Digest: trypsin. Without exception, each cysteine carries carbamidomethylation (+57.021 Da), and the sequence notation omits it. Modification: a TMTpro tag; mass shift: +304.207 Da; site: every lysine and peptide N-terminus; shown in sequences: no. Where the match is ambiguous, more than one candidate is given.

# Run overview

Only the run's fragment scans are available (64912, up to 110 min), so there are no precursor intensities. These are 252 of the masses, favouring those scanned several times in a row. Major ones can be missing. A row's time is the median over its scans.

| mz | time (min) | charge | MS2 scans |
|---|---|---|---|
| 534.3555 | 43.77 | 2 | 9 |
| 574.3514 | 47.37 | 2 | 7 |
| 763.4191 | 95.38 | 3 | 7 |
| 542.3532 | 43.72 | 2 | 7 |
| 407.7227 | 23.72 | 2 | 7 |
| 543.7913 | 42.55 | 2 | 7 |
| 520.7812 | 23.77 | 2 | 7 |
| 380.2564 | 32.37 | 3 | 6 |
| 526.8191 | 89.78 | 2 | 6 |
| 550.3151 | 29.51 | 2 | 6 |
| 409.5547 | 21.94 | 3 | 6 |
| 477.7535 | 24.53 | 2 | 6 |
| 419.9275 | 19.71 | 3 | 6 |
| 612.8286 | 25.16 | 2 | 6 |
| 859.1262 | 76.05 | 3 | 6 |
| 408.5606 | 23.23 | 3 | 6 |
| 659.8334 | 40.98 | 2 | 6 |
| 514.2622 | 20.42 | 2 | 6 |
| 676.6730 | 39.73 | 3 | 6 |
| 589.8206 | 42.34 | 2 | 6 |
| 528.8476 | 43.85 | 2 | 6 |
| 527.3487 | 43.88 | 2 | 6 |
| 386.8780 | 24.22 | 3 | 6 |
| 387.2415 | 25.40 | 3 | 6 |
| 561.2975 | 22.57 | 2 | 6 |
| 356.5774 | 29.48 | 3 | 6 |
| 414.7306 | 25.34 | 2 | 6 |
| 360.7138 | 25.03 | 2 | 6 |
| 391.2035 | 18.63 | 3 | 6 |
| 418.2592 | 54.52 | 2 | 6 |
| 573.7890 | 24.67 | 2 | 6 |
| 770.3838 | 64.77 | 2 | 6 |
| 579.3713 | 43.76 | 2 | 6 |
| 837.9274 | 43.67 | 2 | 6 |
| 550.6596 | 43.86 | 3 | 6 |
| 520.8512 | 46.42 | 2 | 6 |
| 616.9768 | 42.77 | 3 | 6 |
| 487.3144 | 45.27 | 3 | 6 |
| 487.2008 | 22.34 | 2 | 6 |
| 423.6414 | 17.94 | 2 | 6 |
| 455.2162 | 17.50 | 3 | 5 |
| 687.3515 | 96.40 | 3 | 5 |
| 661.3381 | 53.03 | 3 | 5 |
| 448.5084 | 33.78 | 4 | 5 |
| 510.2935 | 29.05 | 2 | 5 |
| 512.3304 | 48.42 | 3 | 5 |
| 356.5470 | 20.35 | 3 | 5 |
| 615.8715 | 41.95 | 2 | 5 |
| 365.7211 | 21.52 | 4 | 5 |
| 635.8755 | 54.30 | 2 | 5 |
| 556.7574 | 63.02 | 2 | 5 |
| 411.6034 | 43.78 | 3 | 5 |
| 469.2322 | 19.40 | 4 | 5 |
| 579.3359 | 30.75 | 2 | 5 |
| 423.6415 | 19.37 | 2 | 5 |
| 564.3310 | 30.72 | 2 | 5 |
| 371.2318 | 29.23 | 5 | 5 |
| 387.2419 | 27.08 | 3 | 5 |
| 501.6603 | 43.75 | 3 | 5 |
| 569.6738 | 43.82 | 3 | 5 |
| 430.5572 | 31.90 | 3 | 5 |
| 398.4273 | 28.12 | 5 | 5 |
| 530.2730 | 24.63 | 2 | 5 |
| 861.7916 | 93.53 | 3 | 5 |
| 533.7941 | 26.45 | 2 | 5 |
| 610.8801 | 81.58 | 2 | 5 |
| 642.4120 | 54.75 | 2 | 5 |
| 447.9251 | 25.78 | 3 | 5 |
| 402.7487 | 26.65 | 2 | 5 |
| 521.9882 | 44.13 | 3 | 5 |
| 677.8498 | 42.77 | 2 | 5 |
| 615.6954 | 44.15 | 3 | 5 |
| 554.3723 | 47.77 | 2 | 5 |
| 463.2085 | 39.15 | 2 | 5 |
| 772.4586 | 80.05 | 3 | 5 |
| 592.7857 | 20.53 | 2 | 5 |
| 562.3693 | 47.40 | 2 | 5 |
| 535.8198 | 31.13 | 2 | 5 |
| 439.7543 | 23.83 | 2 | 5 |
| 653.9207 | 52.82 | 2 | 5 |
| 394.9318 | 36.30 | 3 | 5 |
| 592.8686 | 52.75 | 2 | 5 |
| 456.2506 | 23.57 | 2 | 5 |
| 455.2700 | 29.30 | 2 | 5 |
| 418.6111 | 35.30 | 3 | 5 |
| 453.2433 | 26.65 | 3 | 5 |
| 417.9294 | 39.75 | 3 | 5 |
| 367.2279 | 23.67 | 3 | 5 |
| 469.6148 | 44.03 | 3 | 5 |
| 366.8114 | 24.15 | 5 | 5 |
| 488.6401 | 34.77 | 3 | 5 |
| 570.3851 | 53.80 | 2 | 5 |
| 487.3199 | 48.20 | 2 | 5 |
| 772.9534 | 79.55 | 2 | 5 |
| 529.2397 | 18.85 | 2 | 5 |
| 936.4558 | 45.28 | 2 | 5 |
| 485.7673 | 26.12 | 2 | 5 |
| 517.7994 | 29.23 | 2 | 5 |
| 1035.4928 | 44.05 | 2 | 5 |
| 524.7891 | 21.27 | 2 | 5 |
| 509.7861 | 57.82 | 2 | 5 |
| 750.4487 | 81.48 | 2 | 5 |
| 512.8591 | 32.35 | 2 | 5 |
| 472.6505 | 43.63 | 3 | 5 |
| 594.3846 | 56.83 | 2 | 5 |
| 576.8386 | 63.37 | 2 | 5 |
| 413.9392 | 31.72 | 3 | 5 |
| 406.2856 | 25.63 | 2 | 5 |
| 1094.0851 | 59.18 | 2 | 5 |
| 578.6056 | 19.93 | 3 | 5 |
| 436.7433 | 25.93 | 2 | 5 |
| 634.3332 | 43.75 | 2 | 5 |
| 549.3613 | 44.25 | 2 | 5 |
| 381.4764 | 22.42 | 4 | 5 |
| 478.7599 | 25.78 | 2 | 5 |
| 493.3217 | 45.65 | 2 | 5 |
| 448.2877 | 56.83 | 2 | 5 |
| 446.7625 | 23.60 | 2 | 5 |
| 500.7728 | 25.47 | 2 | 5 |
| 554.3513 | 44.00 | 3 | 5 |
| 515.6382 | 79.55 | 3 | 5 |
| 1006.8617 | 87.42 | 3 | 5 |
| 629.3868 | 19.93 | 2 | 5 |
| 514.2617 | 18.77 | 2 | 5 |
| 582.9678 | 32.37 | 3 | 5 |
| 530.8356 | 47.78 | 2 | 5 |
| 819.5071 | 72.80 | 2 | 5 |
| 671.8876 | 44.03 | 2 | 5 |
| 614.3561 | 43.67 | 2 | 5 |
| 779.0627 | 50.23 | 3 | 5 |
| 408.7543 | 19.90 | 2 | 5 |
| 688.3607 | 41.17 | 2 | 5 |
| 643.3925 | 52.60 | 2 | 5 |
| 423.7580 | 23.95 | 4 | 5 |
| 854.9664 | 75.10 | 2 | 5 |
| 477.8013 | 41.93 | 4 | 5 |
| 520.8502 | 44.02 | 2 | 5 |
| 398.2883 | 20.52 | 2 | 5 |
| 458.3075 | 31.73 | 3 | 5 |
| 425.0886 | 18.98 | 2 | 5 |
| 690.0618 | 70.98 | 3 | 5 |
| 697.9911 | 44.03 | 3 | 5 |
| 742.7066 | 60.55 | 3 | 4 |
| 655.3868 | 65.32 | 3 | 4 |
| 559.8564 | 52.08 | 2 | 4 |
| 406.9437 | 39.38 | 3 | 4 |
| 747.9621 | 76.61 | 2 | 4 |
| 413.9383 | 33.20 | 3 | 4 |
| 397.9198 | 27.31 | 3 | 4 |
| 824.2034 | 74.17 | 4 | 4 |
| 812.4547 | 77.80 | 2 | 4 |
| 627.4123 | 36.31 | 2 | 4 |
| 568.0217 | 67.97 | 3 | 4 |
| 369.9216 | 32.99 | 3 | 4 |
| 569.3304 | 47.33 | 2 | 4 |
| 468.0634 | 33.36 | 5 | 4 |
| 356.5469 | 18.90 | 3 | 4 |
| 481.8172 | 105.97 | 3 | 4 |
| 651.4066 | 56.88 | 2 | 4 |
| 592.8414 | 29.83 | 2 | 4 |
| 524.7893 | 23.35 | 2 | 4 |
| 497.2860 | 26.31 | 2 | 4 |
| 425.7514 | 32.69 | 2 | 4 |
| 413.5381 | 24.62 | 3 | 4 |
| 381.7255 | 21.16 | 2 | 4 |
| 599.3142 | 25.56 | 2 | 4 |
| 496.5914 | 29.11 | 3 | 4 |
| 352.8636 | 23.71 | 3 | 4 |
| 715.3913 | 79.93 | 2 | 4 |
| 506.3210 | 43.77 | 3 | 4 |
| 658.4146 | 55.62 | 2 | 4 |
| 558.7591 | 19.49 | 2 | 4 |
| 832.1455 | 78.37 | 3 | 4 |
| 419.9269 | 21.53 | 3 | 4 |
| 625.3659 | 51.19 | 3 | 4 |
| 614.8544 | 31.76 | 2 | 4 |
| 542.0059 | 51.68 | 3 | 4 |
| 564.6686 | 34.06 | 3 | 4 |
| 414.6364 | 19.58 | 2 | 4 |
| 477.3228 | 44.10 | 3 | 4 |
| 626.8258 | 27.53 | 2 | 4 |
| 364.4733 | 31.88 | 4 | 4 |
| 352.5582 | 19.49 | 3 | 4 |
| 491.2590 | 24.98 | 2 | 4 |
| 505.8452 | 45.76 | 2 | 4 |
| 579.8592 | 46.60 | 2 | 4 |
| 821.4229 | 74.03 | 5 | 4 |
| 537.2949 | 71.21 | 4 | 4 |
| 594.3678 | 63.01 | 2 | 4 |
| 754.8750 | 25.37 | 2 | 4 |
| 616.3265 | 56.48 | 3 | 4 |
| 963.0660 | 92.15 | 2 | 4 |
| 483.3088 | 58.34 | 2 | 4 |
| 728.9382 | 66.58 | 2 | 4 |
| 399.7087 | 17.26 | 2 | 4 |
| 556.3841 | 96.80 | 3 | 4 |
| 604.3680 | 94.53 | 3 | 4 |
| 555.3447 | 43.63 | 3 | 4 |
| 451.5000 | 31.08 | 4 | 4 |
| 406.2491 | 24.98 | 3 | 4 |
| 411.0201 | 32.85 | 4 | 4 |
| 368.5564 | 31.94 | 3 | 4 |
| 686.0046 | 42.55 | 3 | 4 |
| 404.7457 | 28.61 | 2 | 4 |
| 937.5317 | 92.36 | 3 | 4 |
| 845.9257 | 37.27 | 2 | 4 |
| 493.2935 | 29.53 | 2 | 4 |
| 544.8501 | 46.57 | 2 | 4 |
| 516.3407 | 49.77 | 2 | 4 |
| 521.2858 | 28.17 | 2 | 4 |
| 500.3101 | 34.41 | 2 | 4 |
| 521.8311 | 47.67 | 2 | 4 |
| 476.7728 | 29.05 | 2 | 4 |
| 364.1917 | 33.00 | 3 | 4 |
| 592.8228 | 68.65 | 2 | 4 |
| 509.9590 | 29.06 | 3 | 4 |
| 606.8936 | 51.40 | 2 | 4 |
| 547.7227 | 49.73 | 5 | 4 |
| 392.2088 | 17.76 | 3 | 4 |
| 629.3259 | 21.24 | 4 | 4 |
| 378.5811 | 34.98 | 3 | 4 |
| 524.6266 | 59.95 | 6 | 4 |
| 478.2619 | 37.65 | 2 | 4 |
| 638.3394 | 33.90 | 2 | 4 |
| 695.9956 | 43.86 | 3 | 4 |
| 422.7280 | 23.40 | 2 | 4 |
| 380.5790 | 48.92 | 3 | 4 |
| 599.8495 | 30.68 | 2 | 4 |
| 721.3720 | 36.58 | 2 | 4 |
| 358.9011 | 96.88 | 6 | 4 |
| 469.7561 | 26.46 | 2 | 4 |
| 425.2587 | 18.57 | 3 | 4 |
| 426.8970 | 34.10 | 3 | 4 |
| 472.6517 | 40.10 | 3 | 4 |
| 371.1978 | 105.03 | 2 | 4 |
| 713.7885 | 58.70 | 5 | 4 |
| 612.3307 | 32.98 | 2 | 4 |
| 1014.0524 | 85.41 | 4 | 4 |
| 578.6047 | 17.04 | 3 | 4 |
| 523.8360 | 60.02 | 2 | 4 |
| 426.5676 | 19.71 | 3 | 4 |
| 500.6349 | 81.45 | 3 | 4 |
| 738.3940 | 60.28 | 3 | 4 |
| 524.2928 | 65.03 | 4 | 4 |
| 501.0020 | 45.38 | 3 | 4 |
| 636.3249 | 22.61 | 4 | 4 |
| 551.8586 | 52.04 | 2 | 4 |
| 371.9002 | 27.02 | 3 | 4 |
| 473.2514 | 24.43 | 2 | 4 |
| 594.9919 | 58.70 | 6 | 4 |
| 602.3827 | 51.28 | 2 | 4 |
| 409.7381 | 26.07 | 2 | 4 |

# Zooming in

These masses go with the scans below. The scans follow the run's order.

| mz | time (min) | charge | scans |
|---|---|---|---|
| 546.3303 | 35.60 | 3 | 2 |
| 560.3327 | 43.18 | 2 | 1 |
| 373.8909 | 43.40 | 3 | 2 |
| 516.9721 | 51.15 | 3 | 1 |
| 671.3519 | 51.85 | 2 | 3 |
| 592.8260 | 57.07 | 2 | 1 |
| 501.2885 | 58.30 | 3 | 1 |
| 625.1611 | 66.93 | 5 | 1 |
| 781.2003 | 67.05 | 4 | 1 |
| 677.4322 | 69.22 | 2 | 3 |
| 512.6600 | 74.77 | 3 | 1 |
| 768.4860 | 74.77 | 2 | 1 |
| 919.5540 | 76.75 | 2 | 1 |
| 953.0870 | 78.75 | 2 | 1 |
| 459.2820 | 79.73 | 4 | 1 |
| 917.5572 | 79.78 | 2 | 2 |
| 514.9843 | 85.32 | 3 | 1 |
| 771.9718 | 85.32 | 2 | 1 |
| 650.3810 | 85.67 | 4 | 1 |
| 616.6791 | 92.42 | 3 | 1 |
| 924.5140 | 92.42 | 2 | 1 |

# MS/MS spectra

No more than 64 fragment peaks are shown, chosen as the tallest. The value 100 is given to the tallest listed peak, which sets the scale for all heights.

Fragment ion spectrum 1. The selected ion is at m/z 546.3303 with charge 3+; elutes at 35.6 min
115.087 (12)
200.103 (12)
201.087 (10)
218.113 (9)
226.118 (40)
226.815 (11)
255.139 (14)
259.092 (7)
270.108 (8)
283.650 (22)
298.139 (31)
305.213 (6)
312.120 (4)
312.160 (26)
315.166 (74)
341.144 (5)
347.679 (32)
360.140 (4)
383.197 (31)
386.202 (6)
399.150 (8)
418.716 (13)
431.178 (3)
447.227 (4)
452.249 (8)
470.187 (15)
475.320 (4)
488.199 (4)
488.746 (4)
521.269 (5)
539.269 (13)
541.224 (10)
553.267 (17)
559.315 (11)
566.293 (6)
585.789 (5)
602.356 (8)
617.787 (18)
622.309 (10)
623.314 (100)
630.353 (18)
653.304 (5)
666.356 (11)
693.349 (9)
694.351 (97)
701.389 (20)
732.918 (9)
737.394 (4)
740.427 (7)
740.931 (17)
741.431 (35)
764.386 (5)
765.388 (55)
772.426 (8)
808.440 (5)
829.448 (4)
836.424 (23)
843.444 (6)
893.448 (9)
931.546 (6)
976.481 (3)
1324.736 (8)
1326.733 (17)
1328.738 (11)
Likeliest peptide: no reliable match
Several fragments fit a peptide of similar m/z: M(ox)GGGAAAGTEEAPQA/3 at m/z 546.60, with y2 218.113, y3 315.166, y4 386.202, b3 566.293, b4 623.314, b5 694.351, b6 765.388, b7 836.424, b8 893.448

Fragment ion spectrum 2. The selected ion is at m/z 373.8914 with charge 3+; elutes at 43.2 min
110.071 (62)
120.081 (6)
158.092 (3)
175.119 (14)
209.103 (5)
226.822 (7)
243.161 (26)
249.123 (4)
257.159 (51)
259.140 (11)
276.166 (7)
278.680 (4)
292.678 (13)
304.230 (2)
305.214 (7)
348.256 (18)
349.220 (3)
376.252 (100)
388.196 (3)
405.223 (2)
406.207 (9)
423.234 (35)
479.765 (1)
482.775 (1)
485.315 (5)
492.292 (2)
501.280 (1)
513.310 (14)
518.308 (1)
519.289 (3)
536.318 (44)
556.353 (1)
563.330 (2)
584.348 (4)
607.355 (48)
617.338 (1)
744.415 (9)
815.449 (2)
Likeliest peptide: AHALFTR
Confidence: 99%
Identified fragments: {"imm. H": 110.071, "imm. F": 120.081, "y1-NH3": 158.092, "y1": 175.119, "HA internal": 209.103, "FT internal": 249.123, "b2 2+": 257.159, "y2-NH3": 259.140, "y2": 276.166, "b3 2+": 292.678, "tag ion": 305.214, "a1": 348.256, "b4 2+": 349.220, "b1": 376.252, "y3-H2O": 405.223, "y3-NH3": 406.207, "y3": 423.234, "a2": 485.315, "b2": 513.310, "y4-H2O": 518.308, "y4-NH3": 519.289, "y4": 536.318, "a3": 556.353, "b3": 584.348, "y5": 607.355, "y6": 744.415}

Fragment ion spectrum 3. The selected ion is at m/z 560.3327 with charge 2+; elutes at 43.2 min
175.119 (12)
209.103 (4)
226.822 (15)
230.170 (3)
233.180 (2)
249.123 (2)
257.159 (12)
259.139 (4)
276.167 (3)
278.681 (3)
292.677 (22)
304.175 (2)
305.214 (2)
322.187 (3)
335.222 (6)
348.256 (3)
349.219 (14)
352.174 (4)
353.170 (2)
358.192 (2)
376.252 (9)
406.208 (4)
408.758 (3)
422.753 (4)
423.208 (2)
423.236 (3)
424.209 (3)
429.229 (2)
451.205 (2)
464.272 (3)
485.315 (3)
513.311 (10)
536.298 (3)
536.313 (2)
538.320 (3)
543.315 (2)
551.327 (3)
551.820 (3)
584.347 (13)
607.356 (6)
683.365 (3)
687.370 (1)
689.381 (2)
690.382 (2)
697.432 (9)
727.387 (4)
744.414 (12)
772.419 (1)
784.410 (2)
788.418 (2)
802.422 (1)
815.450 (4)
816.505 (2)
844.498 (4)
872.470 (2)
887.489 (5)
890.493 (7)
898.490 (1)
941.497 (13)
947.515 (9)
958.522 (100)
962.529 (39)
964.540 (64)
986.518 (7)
Same neutral mass as scan 2, in a different charge state and at about the same time. Recurring here: that scan's b3, b4 2+, y1, y2, y3, y4, y5 and y6.
Likeliest peptide: AHALFTR
Confidence: 99%
Identified fragments: {"y1": 175.119, "y2-NH3": 259.139, "y2": 276.167, "tag ion": 305.214, "HAL internal": 322.187, "a1": 348.256, "b4 2+": 349.219, "b1": 376.252, "y3-NH3": 406.208, "b5 2+": 422.753, "y3": 423.236, "b6-H2O 2+": 464.272, "a2": 485.315, "b2": 513.311, "y4": 536.313, "precursor-H2O 2+": 551.327, "precursor-NH3 2+": 551.820, "b3": 584.347, "y5": 607.356, "b4": 697.432, "y6-NH3": 727.387, "y6": 744.414, "a5": 816.505, "b5": 844.498}

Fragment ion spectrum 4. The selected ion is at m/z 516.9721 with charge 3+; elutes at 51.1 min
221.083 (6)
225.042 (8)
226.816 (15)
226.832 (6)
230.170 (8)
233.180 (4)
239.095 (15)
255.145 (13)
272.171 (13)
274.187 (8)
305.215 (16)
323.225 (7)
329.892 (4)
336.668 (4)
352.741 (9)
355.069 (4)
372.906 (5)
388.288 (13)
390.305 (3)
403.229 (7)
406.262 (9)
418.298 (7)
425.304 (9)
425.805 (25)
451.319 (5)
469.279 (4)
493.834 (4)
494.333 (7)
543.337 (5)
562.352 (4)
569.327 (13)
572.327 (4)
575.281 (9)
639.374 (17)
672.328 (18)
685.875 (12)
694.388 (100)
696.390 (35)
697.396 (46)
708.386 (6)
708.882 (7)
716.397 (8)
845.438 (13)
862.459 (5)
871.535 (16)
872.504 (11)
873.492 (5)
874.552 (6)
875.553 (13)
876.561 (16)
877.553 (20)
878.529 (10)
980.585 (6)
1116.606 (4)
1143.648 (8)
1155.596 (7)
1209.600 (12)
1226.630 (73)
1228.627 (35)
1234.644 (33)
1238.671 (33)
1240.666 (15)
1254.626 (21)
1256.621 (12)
Likeliest peptide: TYFEKPR
Confidence: 90%
Identified fragments: {"y2-NH3": 255.145, "y2": 272.171, "tag ion": 305.215, "y3 2+": 352.741, "b1": 406.262, "b2": 569.327, "y6 2+": 572.327, "b5 2+": 639.374, "b3": 716.397, "b4": 845.438, "y5": 980.585, "y6": 1143.648}

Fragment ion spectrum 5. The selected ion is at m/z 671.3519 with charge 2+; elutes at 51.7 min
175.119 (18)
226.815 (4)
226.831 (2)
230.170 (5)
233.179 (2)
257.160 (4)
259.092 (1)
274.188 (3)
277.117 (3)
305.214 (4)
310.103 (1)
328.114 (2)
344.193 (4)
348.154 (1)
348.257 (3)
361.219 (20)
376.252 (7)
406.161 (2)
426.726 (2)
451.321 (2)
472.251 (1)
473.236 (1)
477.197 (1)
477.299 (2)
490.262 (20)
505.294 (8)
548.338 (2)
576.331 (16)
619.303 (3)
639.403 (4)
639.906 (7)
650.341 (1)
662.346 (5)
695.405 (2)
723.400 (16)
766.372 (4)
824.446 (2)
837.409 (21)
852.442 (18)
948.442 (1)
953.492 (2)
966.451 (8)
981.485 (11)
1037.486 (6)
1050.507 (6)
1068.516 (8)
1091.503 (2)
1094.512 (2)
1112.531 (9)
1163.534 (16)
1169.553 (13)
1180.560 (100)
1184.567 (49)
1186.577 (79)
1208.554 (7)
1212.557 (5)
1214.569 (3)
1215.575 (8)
Likeliest peptide: AEAFEESVR
Confidence: 99%
Identified fragments: {"y1": 175.119, "y2-NH3": 257.160, "y2": 274.188, "tag ion": 305.214, "y3-NH3": 344.193, "EAF internal": 348.154, "a1": 348.257, "y3": 361.219, "b1": 376.252, "FEE internal": 406.161, "y4-H2O": 472.251, "y4-NH3": 473.236, "EAFE internal": 477.197, "a2": 477.299, "y4": 490.262, "b2": 505.294, "a3": 548.338, "b3": 576.331, "y5": 619.303, "precursor-H2O 2+": 662.346, "a4": 695.405, "b4": 723.400, "y6": 766.372, "a5": 824.446, "y7": 837.409, "b5": 852.442, "y8-H2O": 948.442, "a6": 953.492, "y8": 966.451, "b6": 981.485, "b7-H2O": 1050.507, "b7": 1068.516}

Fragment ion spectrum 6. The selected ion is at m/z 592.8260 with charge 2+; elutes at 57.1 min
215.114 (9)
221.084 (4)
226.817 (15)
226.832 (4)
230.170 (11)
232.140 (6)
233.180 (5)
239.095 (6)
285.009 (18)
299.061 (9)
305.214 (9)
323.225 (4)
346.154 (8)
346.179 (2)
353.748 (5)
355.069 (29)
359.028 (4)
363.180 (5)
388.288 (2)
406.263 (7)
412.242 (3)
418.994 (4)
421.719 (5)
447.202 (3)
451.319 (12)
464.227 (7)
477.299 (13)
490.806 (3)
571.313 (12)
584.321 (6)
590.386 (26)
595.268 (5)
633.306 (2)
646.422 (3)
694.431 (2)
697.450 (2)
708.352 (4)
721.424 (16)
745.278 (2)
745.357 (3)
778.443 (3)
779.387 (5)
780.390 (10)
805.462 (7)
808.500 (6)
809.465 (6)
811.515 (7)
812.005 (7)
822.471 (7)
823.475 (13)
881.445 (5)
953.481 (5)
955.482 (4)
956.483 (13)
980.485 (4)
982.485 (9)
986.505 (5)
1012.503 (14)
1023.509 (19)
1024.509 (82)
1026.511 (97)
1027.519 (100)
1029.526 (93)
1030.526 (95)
Likeliest peptide: TALMTMGR
Confidence: 60%
Other contenders: TAIMTMGR (30%)
Leucine and isoleucine cannot be told apart here.
Identified fragments, assuming the first: {"y2-NH3": 215.114, "y2": 232.140, "tag ion": 305.214, "y3-NH3": 346.154, "y3": 363.180, "b1": 406.263, "y4-NH3": 447.202, "y4": 464.227, "b2": 477.299, "b3": 590.386, "y5": 595.268, "y6": 708.352, "b4": 721.424, "y7": 779.387, "b5": 822.471}

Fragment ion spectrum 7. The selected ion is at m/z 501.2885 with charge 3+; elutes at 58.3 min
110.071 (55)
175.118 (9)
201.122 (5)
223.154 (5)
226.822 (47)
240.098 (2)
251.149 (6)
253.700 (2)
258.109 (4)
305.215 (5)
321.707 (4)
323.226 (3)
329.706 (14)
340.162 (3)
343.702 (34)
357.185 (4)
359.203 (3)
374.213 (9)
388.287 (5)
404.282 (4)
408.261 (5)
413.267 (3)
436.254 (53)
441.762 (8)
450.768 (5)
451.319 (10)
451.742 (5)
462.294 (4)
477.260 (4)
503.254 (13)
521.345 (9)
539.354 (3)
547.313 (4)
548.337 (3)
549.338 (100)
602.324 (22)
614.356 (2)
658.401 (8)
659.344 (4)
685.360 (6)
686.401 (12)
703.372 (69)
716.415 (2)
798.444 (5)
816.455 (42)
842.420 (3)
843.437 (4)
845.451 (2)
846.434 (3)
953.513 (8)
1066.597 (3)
Likeliest peptide: MLHLTVEQAR
Confidence: 99%
Identified fragments: {"imm. H": 110.071, "y1": 175.118, "TV internal": 201.122, "LH-CO internal": 223.154, "EQ-H2O internal": 240.098, "LH internal": 251.149, "EQ internal": 258.109, "tag ion": 305.215, "b3 2+": 343.702, "y3-NH3": 357.185, "y3": 374.213, "a1": 408.261, "b1": 436.254, "b5-H2O 2+": 441.762, "b5 2+": 450.768, "y8 2+": 477.260, "y4": 503.254, "a2": 521.345, "b2": 549.338, "y5": 602.324, "a3": 658.401, "y6-H2O": 685.360, "b3": 686.401, "y6": 703.372, "y7-H2O": 798.444, "y7": 816.455, "y8": 953.513, "y9": 1066.597}

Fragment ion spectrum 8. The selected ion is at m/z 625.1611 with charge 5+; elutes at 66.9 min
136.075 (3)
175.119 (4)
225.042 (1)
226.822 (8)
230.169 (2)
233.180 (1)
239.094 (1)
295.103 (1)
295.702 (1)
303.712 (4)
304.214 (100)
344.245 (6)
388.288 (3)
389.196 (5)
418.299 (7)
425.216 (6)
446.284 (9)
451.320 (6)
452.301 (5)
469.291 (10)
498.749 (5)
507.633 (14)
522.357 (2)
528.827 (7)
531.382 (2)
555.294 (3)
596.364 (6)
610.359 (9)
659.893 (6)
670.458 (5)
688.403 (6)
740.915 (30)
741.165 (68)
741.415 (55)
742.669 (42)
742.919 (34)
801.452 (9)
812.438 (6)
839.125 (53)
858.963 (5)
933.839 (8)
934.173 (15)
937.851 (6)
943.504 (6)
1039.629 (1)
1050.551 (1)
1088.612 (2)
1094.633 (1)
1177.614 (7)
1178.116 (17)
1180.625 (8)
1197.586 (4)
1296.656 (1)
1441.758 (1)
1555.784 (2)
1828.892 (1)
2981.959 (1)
Likeliest peptide: IIRPSANYVGPEDRPFVALDKR
Confidence: 99%
Identified fragments: {"imm. Y": 136.075, "y1": 175.119, "y2-NH3 2+": 295.702, "y2 2+": 304.214, "b3 2+": 344.245, "b1": 418.299, "y9 3+": 469.291, "y10 3+": 507.633, "b7 2+": 528.827, "b2": 531.382, "b8 2+": 610.359, "b9 2+": 659.893, "b3-NH3": 670.458, "b10 2+": 688.403, "b12 2+": 801.452, "y19 3+": 812.438, "b20 3+": 839.125, "b13 2+": 858.963, "b7-NH3": 1039.629}

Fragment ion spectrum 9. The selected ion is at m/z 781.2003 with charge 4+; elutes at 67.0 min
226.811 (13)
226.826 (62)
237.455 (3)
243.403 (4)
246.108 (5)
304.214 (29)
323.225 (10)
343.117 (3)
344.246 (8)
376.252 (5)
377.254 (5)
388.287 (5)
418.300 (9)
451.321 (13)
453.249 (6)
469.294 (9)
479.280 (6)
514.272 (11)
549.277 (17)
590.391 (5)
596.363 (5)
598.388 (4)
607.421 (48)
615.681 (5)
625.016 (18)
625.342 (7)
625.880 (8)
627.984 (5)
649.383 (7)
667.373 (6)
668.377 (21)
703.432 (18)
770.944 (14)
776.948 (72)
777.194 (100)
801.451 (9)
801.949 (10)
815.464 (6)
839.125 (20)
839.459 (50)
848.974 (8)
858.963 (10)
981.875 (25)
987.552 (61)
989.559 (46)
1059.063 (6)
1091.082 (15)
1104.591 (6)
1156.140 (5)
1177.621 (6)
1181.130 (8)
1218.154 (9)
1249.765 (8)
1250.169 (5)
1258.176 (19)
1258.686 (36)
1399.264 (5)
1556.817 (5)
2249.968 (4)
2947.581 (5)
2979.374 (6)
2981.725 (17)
The same neutral mass as scan 8, in a different charge state and at about the same time. The peaks in common include scan 8's b1, b3 2+, b12 2+, b13 2+, b20 3+, y2 2+ and y9 3+.
Likeliest peptide: IIRPSANYVGPEDRPFVALDKR
Confidence: 90%
Identified fragments: {"y2 2+": 304.214, "b3 2+": 344.246, "b1": 418.300, "y9 3+": 469.294, "y2-NH3": 590.391, "y2": 607.421, "b14 3+": 625.016, "y9 2+": 703.432, "precursor-NH3 4+": 776.948, "precursor-NH3 4+ 13C": 777.194, "b12 2+": 801.451, "b12 2+ 13C": 801.949, "b20 3+": 839.125, "b20 3+ 13C": 839.459, "b13 2+": 858.963, "b16 2+": 1059.063, "y19 2+": 1218.154, "y8": 1249.765, "b20 2+": 1258.176, "b20 2+ 13C": 1258.686}

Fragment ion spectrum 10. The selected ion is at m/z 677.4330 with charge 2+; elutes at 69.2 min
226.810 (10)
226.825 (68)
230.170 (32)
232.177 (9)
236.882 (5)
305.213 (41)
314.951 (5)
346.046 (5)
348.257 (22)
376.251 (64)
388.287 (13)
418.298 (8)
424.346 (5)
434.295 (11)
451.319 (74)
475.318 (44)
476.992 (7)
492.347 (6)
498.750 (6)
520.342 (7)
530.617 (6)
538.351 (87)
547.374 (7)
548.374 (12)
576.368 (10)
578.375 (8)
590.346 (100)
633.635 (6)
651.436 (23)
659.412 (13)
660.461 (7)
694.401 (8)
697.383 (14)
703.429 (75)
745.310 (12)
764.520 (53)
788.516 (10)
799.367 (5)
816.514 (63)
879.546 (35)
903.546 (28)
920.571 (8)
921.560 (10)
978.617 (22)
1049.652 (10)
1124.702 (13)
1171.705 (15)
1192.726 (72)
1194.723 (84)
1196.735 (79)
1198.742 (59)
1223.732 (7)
Likeliest peptide: AVDLLSK
Confidence: 99%
Identified fragments: {"tag ion": 305.213, "a1": 348.257, "b1": 376.251, "y1-NH3": 434.295, "y1": 451.319, "b2": 475.318, "y2-H2O": 520.342, "y2": 538.351, "b3": 590.346, "y3": 651.436, "b4": 703.429, "y4": 764.520, "a5": 788.516, "b5": 816.514, "y5": 879.546, "b6": 903.546, "y6": 978.617}

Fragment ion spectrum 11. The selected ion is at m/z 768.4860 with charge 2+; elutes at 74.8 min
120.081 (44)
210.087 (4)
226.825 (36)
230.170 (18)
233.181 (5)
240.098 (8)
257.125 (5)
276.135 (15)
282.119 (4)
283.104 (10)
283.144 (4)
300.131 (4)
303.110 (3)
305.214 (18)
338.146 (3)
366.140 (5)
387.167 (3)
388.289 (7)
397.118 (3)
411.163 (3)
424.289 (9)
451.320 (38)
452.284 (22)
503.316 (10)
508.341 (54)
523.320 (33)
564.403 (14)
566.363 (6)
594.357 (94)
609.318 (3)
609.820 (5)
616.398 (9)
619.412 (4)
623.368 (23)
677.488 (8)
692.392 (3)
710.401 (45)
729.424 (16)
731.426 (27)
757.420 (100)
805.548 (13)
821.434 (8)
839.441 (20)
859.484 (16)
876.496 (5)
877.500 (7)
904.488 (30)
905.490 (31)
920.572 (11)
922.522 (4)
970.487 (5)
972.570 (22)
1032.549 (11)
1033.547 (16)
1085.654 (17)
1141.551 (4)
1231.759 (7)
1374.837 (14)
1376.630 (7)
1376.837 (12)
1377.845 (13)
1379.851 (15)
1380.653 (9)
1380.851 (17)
Likeliest peptide: PTIN(deam)QLIK
Confidence: 99%
Identified fragments: {"tag ion": 305.214, "y1": 451.320, "b2": 503.316, "y2": 564.403, "b3": 616.398, "y3": 677.488, "b4": 731.426, "y4": 805.548, "b5": 859.484, "y5": 920.572, "b6": 972.570, "b7": 1085.654}

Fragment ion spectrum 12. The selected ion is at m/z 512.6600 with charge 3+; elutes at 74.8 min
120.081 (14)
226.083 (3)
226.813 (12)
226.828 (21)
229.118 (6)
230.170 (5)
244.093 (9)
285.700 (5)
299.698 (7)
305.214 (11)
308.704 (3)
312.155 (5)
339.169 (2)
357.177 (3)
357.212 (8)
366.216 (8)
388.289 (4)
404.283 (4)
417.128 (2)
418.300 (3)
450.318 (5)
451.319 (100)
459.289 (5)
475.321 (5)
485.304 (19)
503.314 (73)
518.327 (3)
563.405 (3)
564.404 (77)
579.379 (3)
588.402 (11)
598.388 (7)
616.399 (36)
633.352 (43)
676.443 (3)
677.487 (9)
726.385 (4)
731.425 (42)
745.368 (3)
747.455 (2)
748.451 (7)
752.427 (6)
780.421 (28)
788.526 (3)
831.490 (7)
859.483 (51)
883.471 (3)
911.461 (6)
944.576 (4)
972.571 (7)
The same neutral mass as scan 11, in a different charge state and at about the same time. The peaks in common include scan 11's b2, b3, b4, b5, b6, y1, y2 and y3.
Likeliest peptide: PTIN(deam)QLIK
Confidence: 99%
Identified fragments: {"IN(deam) internal": 229.118, "N(deam)Q internal": 244.093, "tag ion": 305.214, "IN(deam)Q internal": 357.177, "y1": 451.319, "a2": 475.321, "b2-H2O": 485.304, "b2": 503.314, "y2": 564.404, "a3": 588.402, "b3-H2O": 598.388, "b3": 616.399, "y3": 677.487, "b4": 731.425, "y4-NH3": 788.526, "a5": 831.490, "b5": 859.483, "a6": 944.576, "b6": 972.571}

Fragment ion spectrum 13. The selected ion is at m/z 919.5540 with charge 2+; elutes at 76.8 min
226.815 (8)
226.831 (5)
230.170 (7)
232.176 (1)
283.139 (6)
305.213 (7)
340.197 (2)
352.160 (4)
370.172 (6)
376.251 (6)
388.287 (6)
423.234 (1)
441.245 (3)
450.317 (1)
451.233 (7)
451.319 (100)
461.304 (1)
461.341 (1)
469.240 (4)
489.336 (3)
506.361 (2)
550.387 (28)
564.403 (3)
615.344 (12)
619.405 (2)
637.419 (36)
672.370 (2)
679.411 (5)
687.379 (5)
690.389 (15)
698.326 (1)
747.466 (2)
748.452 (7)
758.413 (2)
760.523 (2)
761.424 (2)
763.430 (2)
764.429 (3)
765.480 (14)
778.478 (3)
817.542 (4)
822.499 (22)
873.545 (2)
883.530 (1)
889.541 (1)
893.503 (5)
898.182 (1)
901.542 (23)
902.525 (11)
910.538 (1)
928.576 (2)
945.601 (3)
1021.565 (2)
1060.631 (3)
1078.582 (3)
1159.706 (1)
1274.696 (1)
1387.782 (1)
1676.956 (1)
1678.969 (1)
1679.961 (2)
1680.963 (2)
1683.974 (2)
Likeliest peptide: AIW(kyn)VDQGPVLK
Confidence: 90%
Identified fragments: {"QGP internal": 283.139, "tag ion": 305.213, "b1": 376.251, "y1": 451.319, "a2": 461.341, "b2": 489.336, "y2": 564.403, "b3": 679.411, "y4": 760.523, "b4": 778.478, "y5": 817.542, "b5": 893.503, "y6-NH3": 928.576, "y6": 945.601, "b6": 1021.565, "y7": 1060.631, "b7": 1078.582, "y8": 1159.706, "b9": 1274.696, "b10": 1387.782}

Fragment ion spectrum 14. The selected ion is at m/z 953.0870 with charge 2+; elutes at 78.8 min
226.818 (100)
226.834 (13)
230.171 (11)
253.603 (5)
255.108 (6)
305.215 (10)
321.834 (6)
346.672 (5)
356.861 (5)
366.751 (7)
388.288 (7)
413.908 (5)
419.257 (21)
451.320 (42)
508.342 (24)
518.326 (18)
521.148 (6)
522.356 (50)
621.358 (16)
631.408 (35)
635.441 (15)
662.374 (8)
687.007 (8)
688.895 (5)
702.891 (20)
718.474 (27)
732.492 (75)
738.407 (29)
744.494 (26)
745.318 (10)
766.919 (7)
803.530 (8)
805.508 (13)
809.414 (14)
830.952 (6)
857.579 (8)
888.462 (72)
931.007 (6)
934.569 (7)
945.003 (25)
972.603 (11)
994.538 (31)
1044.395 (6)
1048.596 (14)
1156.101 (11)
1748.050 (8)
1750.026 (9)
Likeliest peptide: NVLLIDQSPIGK
Confidence: 99%
Identified fragments: {"tag ion": 305.215, "b1": 419.257, "y1": 451.320, "y2": 508.342, "b2": 518.326, "b3": 631.408, "y4": 718.474, "b4": 744.494, "y5": 805.508, "b5": 857.579, "b6": 972.603, "y7": 1048.596}

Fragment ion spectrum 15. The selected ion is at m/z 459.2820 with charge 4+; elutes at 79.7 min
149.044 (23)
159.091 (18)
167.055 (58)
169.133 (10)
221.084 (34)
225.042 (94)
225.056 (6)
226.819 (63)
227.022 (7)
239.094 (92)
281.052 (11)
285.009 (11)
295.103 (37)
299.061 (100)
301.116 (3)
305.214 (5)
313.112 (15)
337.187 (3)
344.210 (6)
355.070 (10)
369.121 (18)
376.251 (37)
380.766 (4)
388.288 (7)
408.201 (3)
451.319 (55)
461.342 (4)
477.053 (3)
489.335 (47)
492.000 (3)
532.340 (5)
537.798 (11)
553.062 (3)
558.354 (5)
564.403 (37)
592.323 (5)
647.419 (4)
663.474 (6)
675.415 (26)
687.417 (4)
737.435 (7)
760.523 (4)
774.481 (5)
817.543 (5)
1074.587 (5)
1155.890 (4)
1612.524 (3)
Against scan 13, the neutral mass is about 3.99 Da lighter. Shared peaks include scan 13's b1, b2, y1, y2, y4 and y5. Shifted by that mass: scan 13's b3 to 675.415, b4 to 774.481, b7 to 1074.587.
Likeliest peptide: AIWVDQGPVLK
Confidence: 99%
Identified fragments: {"imm. W": 159.091, "DQG internal": 301.116, "tag ion": 305.214, "b1": 376.251, "y4 2+": 380.766, "y1": 451.319, "a2": 461.342, "b2": 489.335, "y2": 564.403, "a3": 647.419, "y3": 663.474, "b3": 675.415, "y4": 760.523, "b4": 774.481, "y5": 817.543, "b7": 1074.587}

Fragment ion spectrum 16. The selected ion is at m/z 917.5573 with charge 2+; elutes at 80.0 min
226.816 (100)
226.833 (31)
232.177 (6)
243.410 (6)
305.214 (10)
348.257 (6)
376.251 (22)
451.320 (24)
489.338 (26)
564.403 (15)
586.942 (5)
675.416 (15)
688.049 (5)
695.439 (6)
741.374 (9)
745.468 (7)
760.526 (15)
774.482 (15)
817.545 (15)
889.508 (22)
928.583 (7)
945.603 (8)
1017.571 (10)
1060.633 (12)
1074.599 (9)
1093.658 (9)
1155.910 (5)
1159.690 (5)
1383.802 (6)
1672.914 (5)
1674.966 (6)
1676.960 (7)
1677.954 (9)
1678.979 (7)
The same neutral mass as scan 15, at another charge and at about the same time. Shared peaks include scan 15's b2, b3, b4, b7, y1, y2, y4 and y5.
Likeliest peptide: AIWVDQGPVLK
Confidence: 99%
Identified fragments: {"tag ion": 305.214, "a1": 348.257, "b1": 376.251, "y1": 451.320, "b2": 489.338, "y2": 564.403, "b3": 675.416, "y4": 760.526, "b4": 774.482, "y5": 817.545, "b5": 889.508, "y6-NH3": 928.583, "y6": 945.603, "b6": 1017.571, "y7": 1060.633, "b7": 1074.599, "y8": 1159.690, "b10": 1383.802}

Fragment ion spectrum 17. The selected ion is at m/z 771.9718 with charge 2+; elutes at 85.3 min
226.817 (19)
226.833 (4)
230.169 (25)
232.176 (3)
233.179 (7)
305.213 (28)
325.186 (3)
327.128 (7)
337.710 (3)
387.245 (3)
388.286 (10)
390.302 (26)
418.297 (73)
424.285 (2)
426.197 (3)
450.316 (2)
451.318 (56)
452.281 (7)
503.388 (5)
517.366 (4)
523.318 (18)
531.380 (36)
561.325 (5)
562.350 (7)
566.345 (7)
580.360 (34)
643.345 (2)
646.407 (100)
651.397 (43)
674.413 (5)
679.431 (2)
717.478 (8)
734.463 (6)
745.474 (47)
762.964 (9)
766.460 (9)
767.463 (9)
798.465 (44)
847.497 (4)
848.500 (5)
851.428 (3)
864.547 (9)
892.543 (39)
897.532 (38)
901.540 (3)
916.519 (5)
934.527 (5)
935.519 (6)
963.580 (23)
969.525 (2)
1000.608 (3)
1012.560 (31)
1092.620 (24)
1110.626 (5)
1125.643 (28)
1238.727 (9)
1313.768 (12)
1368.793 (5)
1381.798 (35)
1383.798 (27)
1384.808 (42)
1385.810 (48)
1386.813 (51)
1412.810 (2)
Likeliest peptide: LIDVFAEK
Confidence: 99%
Identified fragments: {"tag ion": 305.213, "a1": 390.302, "b1": 418.297, "y1": 451.318, "a2": 503.388, "b2": 531.380, "y2-H2O": 562.350, "y2": 580.360, "b3": 646.407, "y3": 651.397, "a4": 717.478, "b4": 745.474, "precursor-H2O 2+": 762.964, "y4": 798.465, "a5": 864.547, "b5": 892.543, "y5": 897.532, "b6": 963.580, "y6": 1012.560, "b7": 1092.620, "y7": 1125.643}
Likely co-fragmented peptide: FAPLNSWPDNVSLDK/3 at m/z 771.09, with b2 523.318, y2 566.345, y3 679.431, y4 766.460, b5 847.497, b6 934.527

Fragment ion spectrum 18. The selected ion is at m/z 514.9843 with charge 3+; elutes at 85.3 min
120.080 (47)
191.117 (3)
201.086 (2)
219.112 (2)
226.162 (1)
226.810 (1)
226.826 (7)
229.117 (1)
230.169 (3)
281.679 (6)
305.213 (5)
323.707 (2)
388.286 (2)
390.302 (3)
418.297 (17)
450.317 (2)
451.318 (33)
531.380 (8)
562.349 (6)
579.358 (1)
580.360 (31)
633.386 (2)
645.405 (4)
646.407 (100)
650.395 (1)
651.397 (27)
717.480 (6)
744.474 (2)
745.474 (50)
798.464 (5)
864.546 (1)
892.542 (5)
Same neutral mass as scan 17, at another charge and at about the same time. The peaks in common include that scan's b2, b3, b4, b5, y1, y2, y3 and y4.
Likeliest peptide: LIDVFAEK
Confidence: 99%
Identified fragments: {"imm. F": 120.080, "FA-CO internal": 191.117, "AE internal": 201.086, "FA internal": 219.112, "y1 2+": 226.162, "ID internal": 229.117, "y2-H2O 2+": 281.679, "tag ion": 305.213, "a1": 390.302, "b1": 418.297, "y1": 451.318, "b2": 531.380, "y2-H2O": 562.349, "y2": 580.360, "y3-H2O": 633.386, "b3": 646.407, "y3": 651.397, "a4": 717.480, "b4": 745.474, "y4": 798.464, "a5": 864.546, "b5": 892.542}

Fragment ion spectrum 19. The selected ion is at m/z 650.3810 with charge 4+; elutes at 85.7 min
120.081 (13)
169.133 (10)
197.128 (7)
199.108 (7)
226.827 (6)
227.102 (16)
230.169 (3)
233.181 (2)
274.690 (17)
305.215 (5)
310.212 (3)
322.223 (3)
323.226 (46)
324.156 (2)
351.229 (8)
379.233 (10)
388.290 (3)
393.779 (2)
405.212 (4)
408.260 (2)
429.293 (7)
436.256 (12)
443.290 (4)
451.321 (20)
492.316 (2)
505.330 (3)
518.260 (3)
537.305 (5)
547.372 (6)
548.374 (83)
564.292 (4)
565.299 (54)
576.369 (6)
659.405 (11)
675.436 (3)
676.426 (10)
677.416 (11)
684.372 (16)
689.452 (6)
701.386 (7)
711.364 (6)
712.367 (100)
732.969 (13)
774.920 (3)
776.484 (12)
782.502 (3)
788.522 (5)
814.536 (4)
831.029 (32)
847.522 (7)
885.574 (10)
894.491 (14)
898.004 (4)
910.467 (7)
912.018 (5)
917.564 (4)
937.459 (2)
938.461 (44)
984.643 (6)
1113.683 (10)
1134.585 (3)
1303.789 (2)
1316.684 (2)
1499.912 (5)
Likeliest peptide: MLPSKEVEQTGLEPK
Confidence: 75%
Identified fragments: {"y2 2+": 274.690, "tag ion": 305.215, "a1": 408.260, "b1": 436.256, "y1": 451.321, "y2": 548.374, "y3-H2O": 659.405, "y3": 677.416, "y5": 847.522}

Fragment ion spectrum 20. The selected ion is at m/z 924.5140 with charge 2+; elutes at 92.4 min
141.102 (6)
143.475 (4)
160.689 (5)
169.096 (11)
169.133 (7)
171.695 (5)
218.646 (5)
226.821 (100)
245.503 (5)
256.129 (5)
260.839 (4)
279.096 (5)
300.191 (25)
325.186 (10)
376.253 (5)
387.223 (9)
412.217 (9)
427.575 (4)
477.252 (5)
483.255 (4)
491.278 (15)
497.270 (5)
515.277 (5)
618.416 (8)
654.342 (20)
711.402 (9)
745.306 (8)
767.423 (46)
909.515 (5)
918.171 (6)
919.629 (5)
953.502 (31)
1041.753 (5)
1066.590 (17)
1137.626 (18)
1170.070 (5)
Likeliest peptide: ADYLWLAPVQSPAL
Confidence: 99%
Identified fragments: {"AP-CO internal": 141.102, "AP internal": 169.096, "SPA internal": 256.129, "DY internal": 279.096, "y3": 300.191, "PVQ internal": 325.186, "b1": 376.253, "y4": 387.223, "PVQS internal": 412.217, "b2": 491.278, "y5-H2O": 497.270, "y5": 515.277, "b3": 654.342, "y7": 711.402, "b4": 767.423, "b5": 953.502, "b6": 1066.590, "b7": 1137.626}

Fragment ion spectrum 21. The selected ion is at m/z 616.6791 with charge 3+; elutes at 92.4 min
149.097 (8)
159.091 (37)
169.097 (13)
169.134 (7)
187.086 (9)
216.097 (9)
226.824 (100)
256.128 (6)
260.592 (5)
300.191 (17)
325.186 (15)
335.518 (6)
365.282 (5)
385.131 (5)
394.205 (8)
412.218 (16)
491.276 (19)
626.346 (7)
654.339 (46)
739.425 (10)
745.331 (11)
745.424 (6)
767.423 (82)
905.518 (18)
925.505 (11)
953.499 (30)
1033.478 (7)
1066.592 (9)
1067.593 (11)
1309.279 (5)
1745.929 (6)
The same neutral mass as scan 20, at another charge and at about the same time. Shared peaks include that scan's b2, b3, b4, b5, b6 and y3.
Likeliest peptide: ADYLWLAPVQSPAL
Confidence: 90%
Identified fragments: {"imm. W": 159.091, "AP internal": 169.097, "QS internal": 216.097, "SPA internal": 256.128, "y3": 300.191, "PVQ internal": 325.186, "PVQS internal": 412.218, "b2": 491.276, "a3": 626.346, "b3": 654.339, "a4": 739.425, "b4": 767.423, "a5": 925.505, "b5": 953.499, "b6": 1066.592, "b6 13C": 1067.593}

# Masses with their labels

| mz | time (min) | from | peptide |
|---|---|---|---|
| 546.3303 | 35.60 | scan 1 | not assigned |
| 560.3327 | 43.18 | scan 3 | AHALFTR |
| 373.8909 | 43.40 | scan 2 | AHALFTR |
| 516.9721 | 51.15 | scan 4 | TYFEKPR |
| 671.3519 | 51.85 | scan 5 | AEAFEESVR |
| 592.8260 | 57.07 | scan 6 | TALMTMGR (I or L uncertain) |
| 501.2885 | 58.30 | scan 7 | MLHLTVEQAR |
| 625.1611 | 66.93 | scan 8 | IIRPSANYVGPEDRPFVALDKR |
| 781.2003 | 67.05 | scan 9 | IIRPSANYVGPEDRPFVALDKR |
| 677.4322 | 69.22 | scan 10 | AVDLLSK |
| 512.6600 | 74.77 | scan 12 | PTIN(deam)QLIK |
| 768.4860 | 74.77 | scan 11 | PTIN(deam)QLIK |
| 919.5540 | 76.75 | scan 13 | AIW(kyn)VDQGPVLK |
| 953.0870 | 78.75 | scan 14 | NVLLIDQSPIGK |
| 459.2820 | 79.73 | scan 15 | AIWVDQGPVLK |
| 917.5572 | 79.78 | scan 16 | AIWVDQGPVLK |
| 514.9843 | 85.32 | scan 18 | LIDVFAEK |
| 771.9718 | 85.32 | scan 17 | LIDVFAEK |
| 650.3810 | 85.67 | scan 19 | MLPSKEVEQTGLEPK (uncertain) |
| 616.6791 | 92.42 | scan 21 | ADYLWLAPVQSPAL |
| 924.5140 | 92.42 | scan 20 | ADYLWLAPVQSPAL |